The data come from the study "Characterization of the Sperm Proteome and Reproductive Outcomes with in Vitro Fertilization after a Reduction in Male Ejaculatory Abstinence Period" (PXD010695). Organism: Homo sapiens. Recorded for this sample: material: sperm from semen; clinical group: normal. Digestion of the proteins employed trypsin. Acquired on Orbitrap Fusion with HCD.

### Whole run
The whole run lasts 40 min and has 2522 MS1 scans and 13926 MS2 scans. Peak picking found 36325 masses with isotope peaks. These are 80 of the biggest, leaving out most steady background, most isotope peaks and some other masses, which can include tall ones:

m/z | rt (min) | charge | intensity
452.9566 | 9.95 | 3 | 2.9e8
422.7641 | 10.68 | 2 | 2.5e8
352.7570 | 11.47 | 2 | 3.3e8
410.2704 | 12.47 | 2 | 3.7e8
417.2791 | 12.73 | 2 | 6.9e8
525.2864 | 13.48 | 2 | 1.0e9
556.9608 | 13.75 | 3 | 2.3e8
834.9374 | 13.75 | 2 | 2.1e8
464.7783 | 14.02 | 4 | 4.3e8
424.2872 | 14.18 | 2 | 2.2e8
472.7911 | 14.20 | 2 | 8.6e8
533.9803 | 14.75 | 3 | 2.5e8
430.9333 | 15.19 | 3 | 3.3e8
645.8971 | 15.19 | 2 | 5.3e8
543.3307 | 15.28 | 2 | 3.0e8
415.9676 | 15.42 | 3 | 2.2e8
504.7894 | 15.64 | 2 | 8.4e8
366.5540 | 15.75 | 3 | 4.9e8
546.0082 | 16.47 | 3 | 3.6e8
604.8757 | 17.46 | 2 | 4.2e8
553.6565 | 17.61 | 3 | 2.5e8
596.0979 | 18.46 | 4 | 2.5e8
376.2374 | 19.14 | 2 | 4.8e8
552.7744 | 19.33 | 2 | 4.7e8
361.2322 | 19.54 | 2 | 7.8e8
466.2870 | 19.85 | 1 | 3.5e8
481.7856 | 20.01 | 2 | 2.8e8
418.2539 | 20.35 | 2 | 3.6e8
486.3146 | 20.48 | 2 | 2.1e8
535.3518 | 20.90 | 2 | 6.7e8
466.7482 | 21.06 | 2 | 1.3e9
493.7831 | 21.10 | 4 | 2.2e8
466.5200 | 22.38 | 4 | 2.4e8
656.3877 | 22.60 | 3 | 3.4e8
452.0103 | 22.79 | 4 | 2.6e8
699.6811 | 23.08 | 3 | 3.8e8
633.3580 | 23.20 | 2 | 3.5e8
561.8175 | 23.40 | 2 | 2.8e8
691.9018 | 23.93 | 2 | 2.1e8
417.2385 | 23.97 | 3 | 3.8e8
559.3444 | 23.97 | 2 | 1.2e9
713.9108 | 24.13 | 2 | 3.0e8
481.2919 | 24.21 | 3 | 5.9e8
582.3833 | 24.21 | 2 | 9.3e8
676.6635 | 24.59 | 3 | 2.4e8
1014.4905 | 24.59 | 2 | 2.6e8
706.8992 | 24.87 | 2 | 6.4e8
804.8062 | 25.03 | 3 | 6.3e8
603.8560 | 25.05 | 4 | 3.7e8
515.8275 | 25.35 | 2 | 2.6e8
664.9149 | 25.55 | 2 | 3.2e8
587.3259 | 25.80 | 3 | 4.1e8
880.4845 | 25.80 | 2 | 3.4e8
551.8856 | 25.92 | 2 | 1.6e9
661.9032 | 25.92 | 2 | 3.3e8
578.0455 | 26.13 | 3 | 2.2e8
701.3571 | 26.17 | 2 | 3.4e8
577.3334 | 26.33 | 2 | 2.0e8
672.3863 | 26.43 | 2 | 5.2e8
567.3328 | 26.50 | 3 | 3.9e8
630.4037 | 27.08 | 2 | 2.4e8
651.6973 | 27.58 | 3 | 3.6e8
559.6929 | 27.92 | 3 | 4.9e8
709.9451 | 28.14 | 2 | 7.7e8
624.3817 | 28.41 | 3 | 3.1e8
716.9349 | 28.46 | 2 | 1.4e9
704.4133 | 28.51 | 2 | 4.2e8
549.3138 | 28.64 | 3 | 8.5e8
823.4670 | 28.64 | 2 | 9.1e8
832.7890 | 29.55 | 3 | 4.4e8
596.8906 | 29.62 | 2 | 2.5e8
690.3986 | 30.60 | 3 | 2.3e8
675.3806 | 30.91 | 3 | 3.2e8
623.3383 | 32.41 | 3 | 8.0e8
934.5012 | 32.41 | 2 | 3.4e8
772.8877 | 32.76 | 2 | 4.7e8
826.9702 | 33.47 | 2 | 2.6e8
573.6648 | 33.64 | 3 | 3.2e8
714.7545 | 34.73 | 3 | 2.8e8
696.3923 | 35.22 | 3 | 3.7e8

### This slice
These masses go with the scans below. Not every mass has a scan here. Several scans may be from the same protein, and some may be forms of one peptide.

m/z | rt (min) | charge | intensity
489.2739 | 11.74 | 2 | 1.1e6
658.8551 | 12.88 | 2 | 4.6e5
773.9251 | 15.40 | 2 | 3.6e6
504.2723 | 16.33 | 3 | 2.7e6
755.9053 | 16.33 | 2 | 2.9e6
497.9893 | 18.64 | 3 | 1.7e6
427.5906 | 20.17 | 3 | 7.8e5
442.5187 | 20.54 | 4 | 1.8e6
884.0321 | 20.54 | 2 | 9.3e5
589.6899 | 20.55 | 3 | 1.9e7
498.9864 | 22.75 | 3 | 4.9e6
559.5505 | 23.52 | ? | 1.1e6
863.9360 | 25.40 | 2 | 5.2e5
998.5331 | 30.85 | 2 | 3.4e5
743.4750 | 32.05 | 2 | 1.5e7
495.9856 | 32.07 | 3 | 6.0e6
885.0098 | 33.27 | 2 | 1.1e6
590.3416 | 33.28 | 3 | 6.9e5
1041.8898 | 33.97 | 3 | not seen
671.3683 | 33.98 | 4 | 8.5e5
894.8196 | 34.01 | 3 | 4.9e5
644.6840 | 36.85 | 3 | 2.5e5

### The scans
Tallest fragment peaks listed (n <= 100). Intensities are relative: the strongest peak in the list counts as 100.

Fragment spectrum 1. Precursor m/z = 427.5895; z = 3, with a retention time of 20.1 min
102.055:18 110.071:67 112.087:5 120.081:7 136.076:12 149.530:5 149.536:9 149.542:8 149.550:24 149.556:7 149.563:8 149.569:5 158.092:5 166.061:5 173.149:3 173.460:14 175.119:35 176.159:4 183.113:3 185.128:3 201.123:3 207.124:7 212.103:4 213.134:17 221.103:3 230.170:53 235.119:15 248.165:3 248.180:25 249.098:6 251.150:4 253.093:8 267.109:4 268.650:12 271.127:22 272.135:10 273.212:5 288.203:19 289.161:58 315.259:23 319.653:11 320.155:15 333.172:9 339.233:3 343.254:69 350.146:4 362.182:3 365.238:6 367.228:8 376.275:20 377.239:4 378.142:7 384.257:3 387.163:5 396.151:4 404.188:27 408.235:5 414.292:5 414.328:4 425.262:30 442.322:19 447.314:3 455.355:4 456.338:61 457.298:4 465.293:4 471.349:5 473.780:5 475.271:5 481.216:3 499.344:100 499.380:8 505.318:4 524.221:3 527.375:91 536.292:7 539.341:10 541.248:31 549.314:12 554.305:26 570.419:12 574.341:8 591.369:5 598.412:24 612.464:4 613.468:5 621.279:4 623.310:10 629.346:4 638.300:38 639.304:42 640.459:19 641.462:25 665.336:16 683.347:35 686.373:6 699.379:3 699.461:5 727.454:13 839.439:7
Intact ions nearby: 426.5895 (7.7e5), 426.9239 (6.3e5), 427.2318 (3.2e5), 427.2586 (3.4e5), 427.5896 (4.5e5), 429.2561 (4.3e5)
Potential peptides:
- (+229.16)-LVGVEEHLR 99%
Source protein: Cilia- and flagella-associated protein 74 (CFAP74, Q9C0B2)
Assignments: 175.119 y1; 288.203 y2; 425.262 y3; 213.134 y3^2; 554.305 y4; 683.347 y5; 839.439 y7; 343.254 b1; 442.322 b2; 499.344 b3; 598.412 b4; 727.454 b5; 158.092 y1-NH3; 408.235 y3-NH3; 536.292 y4-H2O; 268.650 y4-H2O^2; 665.336 y5-H2O; 333.172 y5-H2O^2; 315.259 a1; 414.328 a2; 471.349 a3; 570.419 a4; 699.461 a5; 378.142 internal-EEH-H2O; 396.151 internal-EEH; 102.055 immonium E; 110.071 immonium H; 112.087 immonium R-NH3; 230.170 tag ion
Probably mixed in: (+229.16)-IIALPHDNR [z=3] - 289.161 y2; 404.188 y3; 456.338 b2; 527.375 b3; 541.248 y4; 638.300 y5; 640.459 b4

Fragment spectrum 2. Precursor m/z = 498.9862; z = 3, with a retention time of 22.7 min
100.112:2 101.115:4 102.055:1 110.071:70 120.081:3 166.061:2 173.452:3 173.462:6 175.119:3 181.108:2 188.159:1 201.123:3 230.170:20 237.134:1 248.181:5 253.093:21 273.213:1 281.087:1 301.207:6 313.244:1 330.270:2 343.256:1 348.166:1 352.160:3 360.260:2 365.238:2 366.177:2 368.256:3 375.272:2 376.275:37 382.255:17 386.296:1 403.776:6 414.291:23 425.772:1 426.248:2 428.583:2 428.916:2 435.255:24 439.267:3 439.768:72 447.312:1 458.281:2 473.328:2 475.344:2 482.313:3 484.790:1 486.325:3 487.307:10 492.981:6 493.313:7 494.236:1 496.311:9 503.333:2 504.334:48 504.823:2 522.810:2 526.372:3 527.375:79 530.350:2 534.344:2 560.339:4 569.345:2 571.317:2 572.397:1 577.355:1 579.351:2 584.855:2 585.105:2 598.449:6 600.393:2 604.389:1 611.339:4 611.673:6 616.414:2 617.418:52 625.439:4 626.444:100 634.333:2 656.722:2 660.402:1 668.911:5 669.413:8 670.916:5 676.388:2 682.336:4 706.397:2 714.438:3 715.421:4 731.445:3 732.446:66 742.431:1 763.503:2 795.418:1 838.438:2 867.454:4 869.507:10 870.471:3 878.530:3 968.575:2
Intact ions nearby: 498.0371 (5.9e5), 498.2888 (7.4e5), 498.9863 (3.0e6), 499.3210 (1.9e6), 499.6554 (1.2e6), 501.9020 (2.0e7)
Potential peptides:
- (+229.16)-ALLVHDLQK(+229.16) 99%
Source protein: Golgi-specific brefeldin A-resistance guanine nucleotide exchange factor 1 (GBF1, Q92538)
Assignments: 376.275 y1; 504.334 y2; 617.418 y3; 732.446 y4; 869.507 y5; 435.255 y5^2; 968.575 y6; 484.790 y6^2; 301.207 b1; 414.291 b2; 527.375 b3; 626.444 b4; 763.503 b5; 382.255 b5^2; 878.530 b6; 439.768 b6^2; 496.311 b7^2; 560.339 b8^2; 486.325 y2-H2O; 487.307 y2-NH3; 600.393 y3-NH3; 714.438 y4-H2O; 715.421 y4-NH3; 426.248 y5-H2O^2; 273.213 a1; 386.296 a2; 598.449 a4; 492.981 precursor-H2O^3; 493.313 precursor-NH3^3; 237.134 internal-VH; 253.093 internal-HD; 352.160 internal-VHD; 366.177 internal-HDL; 494.236 internal-HDLQ; 110.071 immonium H; 230.170 tag ion

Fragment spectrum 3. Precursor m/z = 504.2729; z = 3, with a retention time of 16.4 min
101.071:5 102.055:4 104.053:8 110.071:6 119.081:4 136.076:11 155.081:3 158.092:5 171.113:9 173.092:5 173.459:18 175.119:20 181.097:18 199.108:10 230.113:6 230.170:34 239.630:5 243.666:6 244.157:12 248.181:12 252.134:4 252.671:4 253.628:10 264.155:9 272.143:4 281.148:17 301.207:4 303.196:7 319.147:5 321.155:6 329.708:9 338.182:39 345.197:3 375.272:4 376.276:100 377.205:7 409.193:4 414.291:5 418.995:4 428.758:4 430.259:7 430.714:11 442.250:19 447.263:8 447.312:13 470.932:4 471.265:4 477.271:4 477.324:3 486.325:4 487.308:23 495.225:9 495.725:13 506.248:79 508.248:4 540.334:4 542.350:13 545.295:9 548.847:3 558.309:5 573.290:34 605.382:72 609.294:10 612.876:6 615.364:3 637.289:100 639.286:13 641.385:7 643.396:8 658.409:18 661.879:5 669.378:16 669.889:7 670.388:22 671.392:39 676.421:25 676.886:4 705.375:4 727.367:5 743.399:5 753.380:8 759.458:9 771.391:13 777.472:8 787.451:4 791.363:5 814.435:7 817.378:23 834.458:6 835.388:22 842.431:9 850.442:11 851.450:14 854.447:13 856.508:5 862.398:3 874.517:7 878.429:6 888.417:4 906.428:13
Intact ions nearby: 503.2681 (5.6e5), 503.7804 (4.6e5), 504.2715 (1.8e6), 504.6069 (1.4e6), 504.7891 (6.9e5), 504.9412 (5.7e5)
Potential peptides:
- (+229.16)-M(+15.99)EMPTATQK(+229.16) 99%
Source protein: Ropporin-1-like protein (ROPN1L, Q96C74)
Assignments: 376.276 y1; 252.671 y2^2; 605.382 y3; 303.196 y3^2; 676.421 y4; 777.472 y5; 874.517 y6; 377.205 b1; 506.248 b2; 637.289 b3; 835.388 b5; 906.428 b6; 486.325 y2-H2O; 487.308 y2-NH3; 244.157 y2-NH3^2; 658.409 y4-H2O; 329.708 y4-H2O^2; 759.458 y5-H2O; 856.508 y6-H2O; 428.758 y6-H2O^2; 442.250 b2-CH4SO; 573.290 b3-CH4SO; 771.391 b5-CH4SO; 817.378 b5-H2O; 842.431 b6-CH4SO; 888.417 b6-H2O; 609.294 a3; 878.429 a6; 155.081 internal-TA-H2O; 171.113 internal-PT-CO; 173.092 internal-TA; 181.097 internal-PT-H2O; 199.108 internal-PT; 230.113 internal-TQ; 101.071 immonium Q; 102.055 immonium E; 104.053 immonium M; 230.170 tag ion

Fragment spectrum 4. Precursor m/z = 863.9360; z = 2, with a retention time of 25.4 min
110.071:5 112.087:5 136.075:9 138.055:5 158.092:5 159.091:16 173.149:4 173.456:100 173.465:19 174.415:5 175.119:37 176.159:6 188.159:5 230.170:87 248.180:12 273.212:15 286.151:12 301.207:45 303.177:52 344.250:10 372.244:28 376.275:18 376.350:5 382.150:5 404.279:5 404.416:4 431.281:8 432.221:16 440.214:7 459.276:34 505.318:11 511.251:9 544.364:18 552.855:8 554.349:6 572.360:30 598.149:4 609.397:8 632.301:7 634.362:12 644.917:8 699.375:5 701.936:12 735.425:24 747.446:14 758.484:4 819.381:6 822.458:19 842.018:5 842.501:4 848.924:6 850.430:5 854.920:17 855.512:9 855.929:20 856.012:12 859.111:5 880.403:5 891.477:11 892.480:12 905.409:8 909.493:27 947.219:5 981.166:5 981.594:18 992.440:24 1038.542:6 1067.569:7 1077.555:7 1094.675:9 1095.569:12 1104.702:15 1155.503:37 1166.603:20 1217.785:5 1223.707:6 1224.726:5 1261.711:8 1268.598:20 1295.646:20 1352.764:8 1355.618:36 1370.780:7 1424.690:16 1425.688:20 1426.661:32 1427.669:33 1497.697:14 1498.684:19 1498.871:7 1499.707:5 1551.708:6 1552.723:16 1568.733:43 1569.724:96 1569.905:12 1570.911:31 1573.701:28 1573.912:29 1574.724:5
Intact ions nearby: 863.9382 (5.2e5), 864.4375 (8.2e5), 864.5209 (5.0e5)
Potential peptides:
- (+229.16)-AASIYSSWAEEQR 99%
Source protein: Golgi-specific brefeldin A-resistance guanine nucleotide exchange factor 1 (GBF1, Q92538)
Assignments: 175.119 y1; 303.177 y2; 432.221 y3; 632.301 y5; 905.409 y7; 992.440 y8; 1155.503 y9; 1268.598 y10; 1355.618 y11; 1426.661 y12; 301.207 b1; 372.244 b2; 459.276 b3; 572.360 b4; 735.425 b5; 822.458 b6; 909.493 b7; 1095.569 b8; 1166.603 b9; 1295.646 b10; 1424.690 b11; 158.092 y1-NH3; 286.151 y2-NH3; 554.349 b4-H2O; 891.477 b7-H2O; 1077.555 b8-H2O; 273.212 a1; 344.250 a2; 431.281 a3; 544.364 a4; 1067.569 a8; 854.920 precursor-H2O^2; 112.087 immonium R-NH3; 136.075 immonium Y; 159.091 immonium W; 230.170 tag ion; 892.480 b7-H2O M+1; 1425.688 b11 M+1; 1427.669 y12 M+1

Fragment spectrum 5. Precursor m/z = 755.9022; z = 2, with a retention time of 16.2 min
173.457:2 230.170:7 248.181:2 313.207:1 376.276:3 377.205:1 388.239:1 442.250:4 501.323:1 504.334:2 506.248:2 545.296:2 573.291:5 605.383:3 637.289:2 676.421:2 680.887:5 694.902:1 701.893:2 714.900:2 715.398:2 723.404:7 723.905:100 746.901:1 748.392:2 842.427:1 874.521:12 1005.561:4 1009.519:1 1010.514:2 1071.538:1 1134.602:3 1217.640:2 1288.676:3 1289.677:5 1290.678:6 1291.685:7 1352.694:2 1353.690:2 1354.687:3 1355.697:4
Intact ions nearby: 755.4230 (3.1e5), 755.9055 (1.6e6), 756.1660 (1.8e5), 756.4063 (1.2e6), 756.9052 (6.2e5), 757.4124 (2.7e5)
The same neutral mass as scan 3, at another charge and at about the same time. The peaks in common include that scan's b1, b2, b3, y1, y3, y4 and y6.
Potential peptides:
- (+229.16)-M(+15.99)EMPTATQK(+229.16) 99%
Source protein: Ropporin-1-like protein (ROPN1L, Q96C74)
Assignments: 376.276 y1; 504.334 y2; 605.383 y3; 676.421 y4; 874.521 y6; 1005.561 y7; 1134.602 y8; 377.205 b1; 506.248 b2; 637.289 b3; 442.250 b2-CH4SO; 573.291 b3-CH4SO; 842.427 b6-CH4SO; 1071.538 b8-CH4SO; 723.905 precursor-CH4SO^2; 746.901 precursor-H2O^2; 230.170 tag ion

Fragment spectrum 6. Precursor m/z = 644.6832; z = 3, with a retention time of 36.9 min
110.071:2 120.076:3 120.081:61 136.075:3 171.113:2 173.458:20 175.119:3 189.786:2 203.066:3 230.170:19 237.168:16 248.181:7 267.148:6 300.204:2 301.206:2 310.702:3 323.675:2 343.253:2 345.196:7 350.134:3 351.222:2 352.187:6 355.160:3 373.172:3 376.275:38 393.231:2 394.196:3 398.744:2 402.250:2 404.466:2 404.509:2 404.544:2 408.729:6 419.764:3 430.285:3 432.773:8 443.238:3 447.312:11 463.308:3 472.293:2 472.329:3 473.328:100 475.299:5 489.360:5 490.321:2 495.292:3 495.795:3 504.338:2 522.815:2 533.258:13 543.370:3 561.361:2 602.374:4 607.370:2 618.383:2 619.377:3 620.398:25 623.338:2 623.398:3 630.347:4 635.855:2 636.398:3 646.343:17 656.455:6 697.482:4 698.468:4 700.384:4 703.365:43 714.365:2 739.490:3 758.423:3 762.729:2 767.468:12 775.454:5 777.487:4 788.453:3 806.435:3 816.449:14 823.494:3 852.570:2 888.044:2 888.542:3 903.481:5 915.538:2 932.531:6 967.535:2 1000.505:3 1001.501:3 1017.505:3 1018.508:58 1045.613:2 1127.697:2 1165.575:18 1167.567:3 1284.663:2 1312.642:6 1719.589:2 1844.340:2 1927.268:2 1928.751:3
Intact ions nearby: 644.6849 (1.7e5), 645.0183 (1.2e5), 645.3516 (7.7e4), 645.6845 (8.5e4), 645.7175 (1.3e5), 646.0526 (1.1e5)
Potential peptides:
- (+229.16)-N(+0.98)GMIGLSDFFFPK(+229.16) 99%
Source protein: Ropporin-1-like protein (ROPN1L, Q96C74)
Assignments: 376.275 y1; 473.328 y2; 237.168 y2^2; 620.398 y3; 310.702 y3^2; 767.468 y4; 345.196 b1; 533.258 b3; 646.343 b4; 703.365 b5; 816.449 b6; 903.481 b7; 1018.508 b8; 1165.575 b9; 1312.642 b10; 1000.505 b8-H2O; 788.453 a6; 171.113 internal-IG; 203.066 internal-SD; 350.134 internal-SDF; 373.172 internal-GLSD; 120.081 immonium F; 230.170 tag ion; 1001.501 b8-H2O M+1

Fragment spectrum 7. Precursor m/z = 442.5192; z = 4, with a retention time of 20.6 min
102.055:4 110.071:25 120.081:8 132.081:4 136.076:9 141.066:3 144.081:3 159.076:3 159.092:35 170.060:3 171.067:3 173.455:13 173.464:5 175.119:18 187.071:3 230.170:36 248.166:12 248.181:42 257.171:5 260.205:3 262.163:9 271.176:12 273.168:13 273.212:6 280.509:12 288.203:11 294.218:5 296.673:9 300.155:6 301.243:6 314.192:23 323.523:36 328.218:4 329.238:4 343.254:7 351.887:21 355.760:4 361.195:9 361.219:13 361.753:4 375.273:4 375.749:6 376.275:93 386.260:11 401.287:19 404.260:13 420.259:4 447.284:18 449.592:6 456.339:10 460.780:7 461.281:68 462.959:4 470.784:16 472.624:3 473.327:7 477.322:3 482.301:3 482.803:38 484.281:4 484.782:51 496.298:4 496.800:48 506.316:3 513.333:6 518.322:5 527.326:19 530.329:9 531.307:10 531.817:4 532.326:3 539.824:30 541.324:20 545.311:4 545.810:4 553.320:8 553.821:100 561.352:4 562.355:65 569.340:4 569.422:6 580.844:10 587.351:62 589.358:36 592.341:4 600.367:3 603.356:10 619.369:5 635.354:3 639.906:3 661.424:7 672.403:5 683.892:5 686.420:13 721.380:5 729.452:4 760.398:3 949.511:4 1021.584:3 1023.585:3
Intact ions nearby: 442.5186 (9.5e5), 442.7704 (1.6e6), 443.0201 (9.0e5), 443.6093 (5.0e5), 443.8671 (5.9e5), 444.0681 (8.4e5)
Potential peptides:
- (+229.16)-K(+229.16)YGNANVWK(+229.16) 99%
Source protein: Serine/threonine-protein phosphatase 2A catalytic subunit alpha isoform (PPP2CA, P67775) (or a close relative)
Assignments: 376.275 y1; 562.355 y2; 661.424 y3; 294.218 b1^2; 375.749 b2^2; 404.260 b3^2; 461.281 b4^2; 496.800 b5^2; 553.821 b6^2; 603.356 b7^2; 273.168 y2-NH3^2; 545.311 b6-NH3^2; 136.076 immonium Y; 159.092 immonium W; 230.170 tag ion; 545.810 b6-NH3^2 M+1

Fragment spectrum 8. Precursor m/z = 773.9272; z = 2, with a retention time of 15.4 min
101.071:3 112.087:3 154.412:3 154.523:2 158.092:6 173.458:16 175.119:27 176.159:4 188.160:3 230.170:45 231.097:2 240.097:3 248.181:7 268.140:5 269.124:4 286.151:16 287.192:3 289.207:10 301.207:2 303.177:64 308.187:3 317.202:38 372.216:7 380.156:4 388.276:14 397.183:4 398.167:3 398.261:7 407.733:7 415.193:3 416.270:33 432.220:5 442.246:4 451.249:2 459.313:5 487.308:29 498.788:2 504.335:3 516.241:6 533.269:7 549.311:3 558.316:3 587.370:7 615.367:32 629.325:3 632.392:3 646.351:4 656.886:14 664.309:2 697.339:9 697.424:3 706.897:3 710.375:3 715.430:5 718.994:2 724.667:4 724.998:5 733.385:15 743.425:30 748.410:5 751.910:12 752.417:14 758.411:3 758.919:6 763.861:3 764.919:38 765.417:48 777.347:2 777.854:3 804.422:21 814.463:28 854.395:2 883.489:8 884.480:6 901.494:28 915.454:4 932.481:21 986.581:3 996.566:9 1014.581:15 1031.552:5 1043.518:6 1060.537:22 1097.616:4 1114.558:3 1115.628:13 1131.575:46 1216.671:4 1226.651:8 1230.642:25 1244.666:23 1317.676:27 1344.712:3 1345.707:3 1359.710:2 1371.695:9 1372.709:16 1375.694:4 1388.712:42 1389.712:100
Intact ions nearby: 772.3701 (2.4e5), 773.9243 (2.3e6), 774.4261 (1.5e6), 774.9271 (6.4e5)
Potential peptides:
- (+229.16)-SVAQQASLTEQR 99%
Source protein: Rap1 GTPase-GDP dissociation stimulator 1 (RAP1GDS1, P52306)
Assignments: 175.119 y1; 303.177 y2; 432.220 y3; 533.269 y4; 646.351 y5; 733.385 y6; 804.422 y7; 932.481 y8; 1060.537 y9; 1131.575 y10; 1230.642 y11; 317.202 b1; 416.270 b2; 487.308 b3; 615.367 b4; 743.425 b5; 814.463 b6; 901.494 b7; 1014.581 b8; 1115.628 b9; 1244.666 b10; 158.092 y1-NH3; 286.151 y2-NH3; 415.193 y3-NH3; 516.241 y4-NH3; 629.325 y5-NH3; 915.454 y8-NH3; 1043.518 y9-NH3; 1114.558 y10-NH3; 398.261 b2-H2O; 883.489 b7-H2O; 996.566 b8-H2O; 1097.616 b9-H2O; 1226.651 b10-H2O; 289.207 a1; 388.276 a2; 459.313 a3; 587.370 a4; 715.430 a5; 986.581 a8; 1216.671 a10; 764.919 precursor-H2O^2; 765.417 precursor-NH3^2; 231.097 internal-TE; 101.071 immonium Q; 112.087 immonium R-NH3; 230.170 tag ion

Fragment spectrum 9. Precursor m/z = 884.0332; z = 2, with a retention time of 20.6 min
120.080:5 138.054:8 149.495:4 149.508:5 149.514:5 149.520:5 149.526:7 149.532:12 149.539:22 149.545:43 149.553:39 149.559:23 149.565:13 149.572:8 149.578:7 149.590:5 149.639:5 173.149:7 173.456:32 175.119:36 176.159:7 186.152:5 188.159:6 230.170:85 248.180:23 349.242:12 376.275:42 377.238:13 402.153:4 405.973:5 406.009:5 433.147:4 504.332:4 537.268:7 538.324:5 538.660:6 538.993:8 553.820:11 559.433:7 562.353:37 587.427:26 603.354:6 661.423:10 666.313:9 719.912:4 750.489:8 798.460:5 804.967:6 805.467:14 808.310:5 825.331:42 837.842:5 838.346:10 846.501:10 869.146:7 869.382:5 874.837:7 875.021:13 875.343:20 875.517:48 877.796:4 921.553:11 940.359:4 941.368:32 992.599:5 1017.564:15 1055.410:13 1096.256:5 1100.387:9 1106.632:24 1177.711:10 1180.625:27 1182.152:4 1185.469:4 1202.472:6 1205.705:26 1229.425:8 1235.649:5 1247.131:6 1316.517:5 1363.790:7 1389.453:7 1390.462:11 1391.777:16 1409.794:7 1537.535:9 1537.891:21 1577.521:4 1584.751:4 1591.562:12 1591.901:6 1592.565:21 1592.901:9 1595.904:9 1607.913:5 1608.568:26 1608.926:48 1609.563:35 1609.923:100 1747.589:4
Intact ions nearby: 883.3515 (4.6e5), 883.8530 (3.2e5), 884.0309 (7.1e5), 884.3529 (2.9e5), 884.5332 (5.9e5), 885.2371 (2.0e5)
The same neutral mass as scan 7, at another charge and at about the same time. The peaks in common include that scan's b6^2, b7^2, y1, y2 and y3.
Potential peptides:
- (+229.16)-K(+229.16)YGNANVWK(+229.16) 99%
Source protein: Serine/threonine-protein phosphatase 2A catalytic subunit alpha isoform (PPP2CA, P67775) (or a close relative)
Assignments: 376.275 y1; 562.353 y2; 661.423 y3; 846.501 y5; 1017.564 y7; 1180.625 y8; 587.427 b1; 750.489 b2; 921.553 b4; 992.599 b5; 1106.632 b6; 553.820 b6^2; 1205.705 b7; 603.354 b7^2; 1391.777 b8; 559.433 a1; 1177.711 a7; 1363.790 a8; 875.021 precursor-H2O^2; 875.517 precursor-NH3^2; 230.170 tag ion
Probably mixed in: (+229.16)-FC(+57.02)EC(+57.02)DNFNC(+57.02)DR [z=2] - 175.119 y1; 537.268 b2; 666.313 b3; 825.331 y6; 940.359 y7; 941.368 b5; 1055.410 b6; 1100.387 y8; 1202.472 b7; 1229.425 y9; 1316.517 b8; 1389.453 y10

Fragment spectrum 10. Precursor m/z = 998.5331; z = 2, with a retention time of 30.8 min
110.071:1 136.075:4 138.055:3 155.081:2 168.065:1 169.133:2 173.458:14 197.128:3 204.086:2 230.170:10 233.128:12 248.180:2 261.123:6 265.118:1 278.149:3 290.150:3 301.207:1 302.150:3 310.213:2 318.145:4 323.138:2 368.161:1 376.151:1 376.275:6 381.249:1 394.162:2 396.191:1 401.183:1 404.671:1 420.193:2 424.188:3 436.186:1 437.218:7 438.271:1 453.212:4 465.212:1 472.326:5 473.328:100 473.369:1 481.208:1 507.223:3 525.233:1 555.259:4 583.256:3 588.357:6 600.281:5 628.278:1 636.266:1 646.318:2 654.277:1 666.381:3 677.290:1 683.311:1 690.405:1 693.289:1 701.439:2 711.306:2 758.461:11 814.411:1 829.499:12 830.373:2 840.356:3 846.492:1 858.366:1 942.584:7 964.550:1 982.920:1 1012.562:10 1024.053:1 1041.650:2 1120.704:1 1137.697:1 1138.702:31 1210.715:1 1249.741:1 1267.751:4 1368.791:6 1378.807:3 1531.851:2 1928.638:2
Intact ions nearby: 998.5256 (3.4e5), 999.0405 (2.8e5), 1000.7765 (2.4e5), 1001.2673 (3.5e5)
Potential peptides:
- FGPYYTEPVIAGLDPK(+229.16) 99%
Source protein: Proteasome subunit beta type-3 (PSMB3, P49720)
Assignments: 376.275 y1; 473.328 y2; 588.357 y3; 701.439 y4; 758.461 y5; 829.499 y6; 942.584 y7; 1041.650 y8; 1138.702 y9; 1267.751 y10; 1368.791 y11; 1531.851 y12; 302.150 b3; 465.212 b4; 628.278 b5; 858.366 b7; 1249.741 y10-H2O; 840.356 b7-H2O; 437.218 a4; 600.281 a5; 830.373 a7; 155.081 internal-GP; 169.133 internal-PV-CO; 197.128 internal-PV; 233.128 internal-PY-CO; 261.123 internal-PY; 265.118 internal-YT; 310.213 internal-PVI; 318.145 internal-GPY; 376.151 internal-YTE-H2O; 381.249 internal-PVIA; 394.162 internal-YTE; 424.188 internal-PYY; 438.271 internal-PVIAG; 481.208 internal-GPYY; 525.233 internal-PYYT; 654.277 internal-PYYTE; 136.075 immonium Y; 230.170 tag ion

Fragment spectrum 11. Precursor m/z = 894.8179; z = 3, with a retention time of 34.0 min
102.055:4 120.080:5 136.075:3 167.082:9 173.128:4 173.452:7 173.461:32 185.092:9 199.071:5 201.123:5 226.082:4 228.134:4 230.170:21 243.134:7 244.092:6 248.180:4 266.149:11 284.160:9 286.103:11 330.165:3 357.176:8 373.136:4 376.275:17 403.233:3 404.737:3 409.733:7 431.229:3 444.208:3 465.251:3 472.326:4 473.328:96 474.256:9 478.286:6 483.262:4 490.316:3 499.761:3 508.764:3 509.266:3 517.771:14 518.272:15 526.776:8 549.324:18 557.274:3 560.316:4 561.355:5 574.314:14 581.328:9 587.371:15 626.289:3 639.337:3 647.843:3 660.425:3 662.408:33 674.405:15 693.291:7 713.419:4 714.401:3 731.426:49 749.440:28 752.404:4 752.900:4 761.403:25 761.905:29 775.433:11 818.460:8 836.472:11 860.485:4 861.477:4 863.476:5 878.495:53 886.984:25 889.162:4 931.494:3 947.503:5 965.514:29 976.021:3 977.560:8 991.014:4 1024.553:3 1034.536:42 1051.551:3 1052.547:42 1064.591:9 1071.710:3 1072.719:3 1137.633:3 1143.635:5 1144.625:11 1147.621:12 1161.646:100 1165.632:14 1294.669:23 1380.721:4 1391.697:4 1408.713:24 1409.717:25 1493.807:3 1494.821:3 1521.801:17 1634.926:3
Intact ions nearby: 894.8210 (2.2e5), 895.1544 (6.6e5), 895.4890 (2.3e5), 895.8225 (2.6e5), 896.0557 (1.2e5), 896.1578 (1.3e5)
Potential peptides:
- (+229.16)-FTALSSESIENLPSVFGSNPK(+229.16) 99%
Source protein: Golgi-specific brefeldin A-resistance guanine nucleotide exchange factor 1 (GBF1, Q92538)
Assignments: 376.275 y1; 473.328 y2; 587.371 y3; 674.405 y4; 731.426 y5; 878.495 y6; 977.560 y7; 1064.591 y8; 1161.646 y9; 581.328 y9^2; 478.286 b2; 549.324 b3; 662.408 b4; 749.440 b5; 836.472 b6; 965.514 b7; 1052.547 b8; 1165.632 b9; 1294.669 b10; 1408.713 b11; 1521.801 b12; 713.419 y5-H2O; 714.401 y5-NH3; 860.485 y6-H2O; 1143.635 y9-H2O; 1144.625 y9-NH3; 818.460 b6-H2O; 947.503 b7-H2O; 1034.536 b8-H2O; 1147.621 b9-H2O; 1391.697 b11-NH3; 1024.553 a8; 1137.633 a9; 1380.721 a11; 1493.807 a12; 167.082 internal-PS-H2O; 173.128 internal-LS-CO; 185.092 internal-PS; 201.123 internal-LS; 226.082 internal-EN-H2O; 228.134 internal-NL; 243.134 internal-IE; 244.092 internal-EN; 266.149 internal-PSV-H2O; 284.160 internal-PSV; 330.165 internal-ESI; 357.176 internal-IEN; 431.229 internal-PSVF; 444.208 internal-SIEN; 102.055 immonium E; 120.080 immonium F; 230.170 tag ion; 1409.717 b11 M+1; 1494.821 a12 M+1

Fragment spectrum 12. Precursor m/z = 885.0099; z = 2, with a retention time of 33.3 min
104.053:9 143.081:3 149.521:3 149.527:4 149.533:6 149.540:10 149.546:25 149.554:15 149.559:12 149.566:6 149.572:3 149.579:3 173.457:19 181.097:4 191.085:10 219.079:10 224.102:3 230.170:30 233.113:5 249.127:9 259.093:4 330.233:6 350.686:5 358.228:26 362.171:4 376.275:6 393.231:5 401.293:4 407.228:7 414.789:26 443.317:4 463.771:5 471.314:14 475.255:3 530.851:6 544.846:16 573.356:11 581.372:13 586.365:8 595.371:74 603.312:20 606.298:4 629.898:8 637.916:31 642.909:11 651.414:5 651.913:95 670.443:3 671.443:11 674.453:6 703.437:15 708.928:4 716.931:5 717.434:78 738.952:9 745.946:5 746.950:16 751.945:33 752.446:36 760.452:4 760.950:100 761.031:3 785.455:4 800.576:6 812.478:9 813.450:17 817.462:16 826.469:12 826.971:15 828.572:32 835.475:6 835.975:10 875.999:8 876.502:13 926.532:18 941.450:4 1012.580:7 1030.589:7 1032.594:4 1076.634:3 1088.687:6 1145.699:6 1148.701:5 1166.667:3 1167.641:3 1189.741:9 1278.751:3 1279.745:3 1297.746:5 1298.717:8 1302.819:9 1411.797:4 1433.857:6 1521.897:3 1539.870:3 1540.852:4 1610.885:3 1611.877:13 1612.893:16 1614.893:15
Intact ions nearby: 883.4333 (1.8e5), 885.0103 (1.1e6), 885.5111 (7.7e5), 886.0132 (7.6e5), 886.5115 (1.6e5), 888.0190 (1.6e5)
Potential peptides:
- (+229.16)-QIK(+229.16)PYTLMSMV 99%
Source protein: Proteasome subunit beta type-3 (PSMB3, P49720)
Assignments: 249.127 y2; 941.450 y8; 1298.717 y9; 1411.797 y10; 358.228 b1; 471.314 b2; 828.572 b3; 1088.687 b5; 544.846 b5^2; 1189.741 b6; 595.371 b6^2; 1302.819 b7; 651.913 b7^2; 1433.857 b8; 717.434 b8^2; 760.950 b9^2; 826.469 b10^2; 586.365 b6-H2O^2; 642.909 b7-H2O^2; 751.945 b9-H2O^2; 817.462 b10-H2O^2; 330.233 a1; 443.317 a2; 800.576 a3; 875.999 precursor-H2O^2; 876.502 precursor-NH3^2; 191.085 internal-MS-CO; 219.079 internal-MS; 362.171 internal-PYT; 475.255 internal-PYTL; 606.298 internal-PYTLM; 104.053 immonium M; 230.170 tag ion; 752.446 b9-H2O^2 M+1; 826.971 b10^2 M+1

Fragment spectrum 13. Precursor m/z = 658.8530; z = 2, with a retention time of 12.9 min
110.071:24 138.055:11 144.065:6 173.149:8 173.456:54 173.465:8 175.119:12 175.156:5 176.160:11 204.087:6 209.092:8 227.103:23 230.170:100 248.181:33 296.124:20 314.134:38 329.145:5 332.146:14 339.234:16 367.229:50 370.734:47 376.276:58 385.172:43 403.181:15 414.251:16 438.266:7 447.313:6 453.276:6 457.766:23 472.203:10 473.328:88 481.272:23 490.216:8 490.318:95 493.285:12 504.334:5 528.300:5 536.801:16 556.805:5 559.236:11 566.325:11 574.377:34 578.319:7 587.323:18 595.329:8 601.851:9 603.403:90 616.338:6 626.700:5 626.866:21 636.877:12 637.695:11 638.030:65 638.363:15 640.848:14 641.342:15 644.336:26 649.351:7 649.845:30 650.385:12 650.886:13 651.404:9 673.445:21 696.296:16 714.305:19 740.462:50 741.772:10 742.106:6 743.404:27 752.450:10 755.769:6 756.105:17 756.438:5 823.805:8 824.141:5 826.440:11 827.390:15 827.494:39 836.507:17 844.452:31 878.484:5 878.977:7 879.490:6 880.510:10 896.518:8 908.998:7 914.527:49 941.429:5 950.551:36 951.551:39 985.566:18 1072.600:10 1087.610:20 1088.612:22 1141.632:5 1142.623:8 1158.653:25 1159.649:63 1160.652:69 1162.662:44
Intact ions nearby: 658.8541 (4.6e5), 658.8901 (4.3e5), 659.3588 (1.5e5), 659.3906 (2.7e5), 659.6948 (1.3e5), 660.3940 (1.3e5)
Potential peptides:
- (+42.01)-TTSASSHLNK(+229.16) 99%
Source protein: Glutamine synthetase (GLUL, P15104)
Assignments: 376.276 y1; 490.318 y2; 603.403 y3; 740.462 y4; 827.494 y5; 414.251 y5^2; 914.527 y6; 457.766 y6^2; 985.566 y7; 493.285 y7^2; 1072.600 y8; 536.801 y8^2; 587.323 y9^2; 144.065 b1; 332.146 b3; 403.181 b4; 490.216 b5; 714.305 b7; 827.390 b8; 941.429 b9; 896.518 y6-H2O; 578.319 y9-H2O^2; 227.103 b2-H2O; 314.134 b3-H2O; 385.172 b4-H2O; 472.203 b5-H2O; 559.236 b6-H2O; 696.296 b7-H2O; 649.845 precursor-H2O^2; 110.071 immonium H; 230.170 tag ion

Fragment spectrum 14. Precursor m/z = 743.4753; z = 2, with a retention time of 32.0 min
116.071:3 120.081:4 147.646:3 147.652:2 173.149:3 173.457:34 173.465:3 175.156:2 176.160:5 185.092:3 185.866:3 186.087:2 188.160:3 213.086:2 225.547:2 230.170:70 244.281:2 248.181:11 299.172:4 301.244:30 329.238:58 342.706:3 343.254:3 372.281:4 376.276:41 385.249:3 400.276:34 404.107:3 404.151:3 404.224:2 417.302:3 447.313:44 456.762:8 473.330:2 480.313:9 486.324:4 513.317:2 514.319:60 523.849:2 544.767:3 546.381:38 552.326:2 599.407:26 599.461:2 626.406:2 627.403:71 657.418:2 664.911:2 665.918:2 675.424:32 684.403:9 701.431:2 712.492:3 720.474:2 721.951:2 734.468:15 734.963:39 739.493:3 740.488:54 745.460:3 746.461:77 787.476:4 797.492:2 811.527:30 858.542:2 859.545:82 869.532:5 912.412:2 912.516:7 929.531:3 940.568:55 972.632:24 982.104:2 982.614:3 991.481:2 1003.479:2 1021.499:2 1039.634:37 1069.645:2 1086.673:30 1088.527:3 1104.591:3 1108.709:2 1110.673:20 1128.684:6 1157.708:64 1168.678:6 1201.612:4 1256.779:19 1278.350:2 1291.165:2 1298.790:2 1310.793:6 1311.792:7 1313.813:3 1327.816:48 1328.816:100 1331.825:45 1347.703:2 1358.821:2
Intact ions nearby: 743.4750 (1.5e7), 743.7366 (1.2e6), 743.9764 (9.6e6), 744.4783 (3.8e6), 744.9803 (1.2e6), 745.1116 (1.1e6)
Potential peptides:
- (+229.16)-VANIIAEVAK(+229.16) 99%
Source protein: Rap1 GTPase-GDP dissociation stimulator 1 (RAP1GDS1, P52306)
Assignments: 376.276 y1; 447.313 y2; 546.381 y3; 675.424 y4; 746.461 y5; 859.545 y6; 972.632 y7; 1086.673 y8; 1157.708 y9; 329.238 b1; 400.276 b2; 514.319 b3; 627.403 b4; 740.488 b5; 811.527 b6; 940.568 b7; 1039.634 b8; 1110.673 b9; 657.418 y4-H2O; 1069.645 y8-NH3; 301.244 a1; 372.281 a2; 486.324 a3; 599.407 a4; 712.492 a5; 734.468 precursor-H2O^2; 734.963 precursor-NH3^2; 186.087 internal-AN; 299.172 internal-ANI; 230.170 tag ion

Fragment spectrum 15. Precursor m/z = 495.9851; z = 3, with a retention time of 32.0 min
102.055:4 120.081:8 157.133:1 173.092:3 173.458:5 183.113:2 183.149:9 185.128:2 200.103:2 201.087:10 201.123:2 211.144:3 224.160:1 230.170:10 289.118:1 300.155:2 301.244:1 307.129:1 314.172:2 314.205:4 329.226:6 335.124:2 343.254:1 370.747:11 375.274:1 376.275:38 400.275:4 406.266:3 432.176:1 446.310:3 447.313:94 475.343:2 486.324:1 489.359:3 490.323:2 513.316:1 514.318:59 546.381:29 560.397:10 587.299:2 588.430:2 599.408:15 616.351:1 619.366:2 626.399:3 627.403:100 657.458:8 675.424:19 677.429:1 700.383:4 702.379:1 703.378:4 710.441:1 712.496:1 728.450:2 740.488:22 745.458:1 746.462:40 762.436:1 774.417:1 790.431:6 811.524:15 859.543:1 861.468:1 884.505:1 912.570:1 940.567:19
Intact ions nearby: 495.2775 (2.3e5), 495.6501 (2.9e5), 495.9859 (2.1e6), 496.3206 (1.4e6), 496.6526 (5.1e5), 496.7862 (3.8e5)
Same neutral mass as scan 14, at another charge and at about the same time. The peaks in common include scan 14's b6, b7, y1, y2, y3, y4, y5 and y6.
Potential peptides:
- (+229.16)-VANIIAEVAK(+229.16) 99%
Source protein: Rap1 GTPase-GDP dissociation stimulator 1 (RAP1GDS1, P52306)
Assignments: 376.275 y1; 447.313 y2; 224.160 y2^2; 546.381 y3; 675.424 y4; 746.462 y5; 859.543 y6; 400.275 b2; 514.318 b3; 627.403 b4; 740.488 b5; 811.524 b6; 940.567 b7; 728.450 y5-H2O; 301.244 a1; 486.324 a3; 599.408 a4; 712.496 a5; 912.570 a7; 157.133 internal-IA-CO; 173.092 internal-AE-CO; 185.128 internal-IA; 201.087 internal-AE; 300.155 internal-AEV; 314.172 internal-IAE; 102.055 immonium E; 230.170 tag ion

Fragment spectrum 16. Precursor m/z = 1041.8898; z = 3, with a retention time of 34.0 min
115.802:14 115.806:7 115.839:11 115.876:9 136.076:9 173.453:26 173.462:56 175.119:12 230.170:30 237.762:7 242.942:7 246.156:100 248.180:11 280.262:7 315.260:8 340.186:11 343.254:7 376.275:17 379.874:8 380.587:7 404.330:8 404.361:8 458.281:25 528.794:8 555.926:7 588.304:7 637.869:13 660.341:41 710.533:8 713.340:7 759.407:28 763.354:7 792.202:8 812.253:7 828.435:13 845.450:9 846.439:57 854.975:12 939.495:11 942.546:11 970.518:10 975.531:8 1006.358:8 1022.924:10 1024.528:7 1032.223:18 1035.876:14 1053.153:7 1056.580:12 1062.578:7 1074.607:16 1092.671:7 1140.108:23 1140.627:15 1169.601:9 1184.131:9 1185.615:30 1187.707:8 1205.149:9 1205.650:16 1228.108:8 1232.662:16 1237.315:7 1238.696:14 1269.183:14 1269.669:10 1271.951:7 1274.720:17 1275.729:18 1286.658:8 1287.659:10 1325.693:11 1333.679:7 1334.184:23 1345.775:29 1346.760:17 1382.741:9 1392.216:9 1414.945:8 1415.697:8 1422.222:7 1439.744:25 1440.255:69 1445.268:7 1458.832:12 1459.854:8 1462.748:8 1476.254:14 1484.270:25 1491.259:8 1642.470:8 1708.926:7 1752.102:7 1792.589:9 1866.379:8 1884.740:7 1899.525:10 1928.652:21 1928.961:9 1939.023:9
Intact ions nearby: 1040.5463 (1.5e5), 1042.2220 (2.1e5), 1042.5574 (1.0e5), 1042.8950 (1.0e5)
Potential peptides:
- (+229.16)-LDSDVSPLETESYLASLK(+229.16)ENIDAR 99%
Source protein: Ropporin-1-like protein (ROPN1L, Q96C74)
Assignments: 175.119 y1; 246.156 y2; 588.304 y5; 1074.607 y7; 1187.707 y8; 1274.720 y9; 637.869 y9^2; 1345.775 y10; 1458.832 y11; 1708.926 y13; 854.975 y13^2; 1939.023 y15; 1232.662 y20^2; 1333.679 y22^2; 343.254 b1; 458.281 b2; 660.341 b4; 759.407 b5; 846.439 b6; 1056.580 b8; 1185.615 b9; 1286.658 b10; 1415.697 b11; 1325.693 b20^2; 1439.744 b22^2; 528.794 y7-H2O^2; 828.435 b6-H2O; 315.260 a1; 1035.876 precursor-H2O^3; 340.186 internal-PLE; 136.076 immonium Y; 230.170 tag ion; 1275.729 y9 M+1; 1287.659 b10 M+1; 1440.255 b22^2 M+1

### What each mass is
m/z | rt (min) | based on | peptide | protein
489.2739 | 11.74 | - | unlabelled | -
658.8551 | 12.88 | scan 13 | (+42.01)-TTSASSHLNK(+229.16) | GLUL
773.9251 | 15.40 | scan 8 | (+229.16)-SVAQQASLTEQR | RAP1GDS1
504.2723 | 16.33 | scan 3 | (+229.16)-M(+15.99)EMPTATQK(+229.16) | ROPN1L
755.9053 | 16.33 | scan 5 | (+229.16)-M(+15.99)EMPTATQK(+229.16) | ROPN1L
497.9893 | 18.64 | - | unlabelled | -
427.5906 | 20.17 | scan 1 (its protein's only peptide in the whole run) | (+229.16)-LVGVEEHLR | CFAP74 (rests on one peptide)
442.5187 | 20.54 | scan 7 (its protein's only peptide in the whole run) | (+229.16)-K(+229.16)YGNANVWK(+229.16) | PPP2CA (or a close relative) (rests on one peptide)
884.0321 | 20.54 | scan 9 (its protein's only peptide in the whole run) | (+229.16)-K(+229.16)YGNANVWK(+229.16) | PPP2CA (or a close relative) (rests on one peptide)
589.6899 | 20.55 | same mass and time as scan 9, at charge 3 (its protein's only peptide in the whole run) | (+229.16)-K(+229.16)YGNANVWK(+229.16) | PPP2CA (or a close relative) (rests on one peptide)
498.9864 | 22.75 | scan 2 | (+229.16)-ALLVHDLQK(+229.16) | GBF1
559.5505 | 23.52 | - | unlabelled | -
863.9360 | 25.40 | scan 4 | (+229.16)-AASIYSSWAEEQR | GBF1
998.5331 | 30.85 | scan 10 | FGPYYTEPVIAGLDPK(+229.16) | PSMB3
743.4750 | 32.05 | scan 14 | (+229.16)-VANIIAEVAK(+229.16) | RAP1GDS1
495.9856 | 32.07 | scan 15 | (+229.16)-VANIIAEVAK(+229.16) | RAP1GDS1
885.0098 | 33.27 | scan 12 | (+229.16)-QIK(+229.16)PYTLMSMV | PSMB3
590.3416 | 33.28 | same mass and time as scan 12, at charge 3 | (+229.16)-QIK(+229.16)PYTLMSMV | PSMB3
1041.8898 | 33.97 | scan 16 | (+229.16)-LDSDVSPLETESYLASLK(+229.16)ENIDAR | ROPN1L
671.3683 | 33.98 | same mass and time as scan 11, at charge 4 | (+229.16)-FTALSSESIENLPSVFGSNPK(+229.16) | GBF1
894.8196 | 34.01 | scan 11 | (+229.16)-FTALSSESIENLPSVFGSNPK(+229.16) | GBF1
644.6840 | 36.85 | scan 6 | (+229.16)-N(+0.98)GMIGLSDFFFPK(+229.16) | ROPN1L

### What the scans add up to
- Scans 2, 4 and 11: 3 peptides of Golgi-specific brefeldin A-resistance guanine nucleotide exchange factor 1 (GBF1, Q92538). These scans cover residues 985-1005, 1510-1522 and 1572-1580 of its 1860 residues.
- Scans 3, 5, 6 and 16: 3 peptides of Ropporin-1-like protein (ROPN1L, Q96C74). These scans cover residues 61-69, 178-201 and 203-215 of its 230 residues.
- Scans 8, 14 and 15: 2 peptides of Rap1 GTPase-GDP dissociation stimulator 1 (RAP1GDS1, P52306). These scans cover residues 68-77 and 591-602 of its 607 residues.
- Scans 10 and 12: 2 peptides of Proteasome subunit beta type-3 (PSMB3, P49720). These scans cover residues 81-91 and 100-115 of its 205 residues.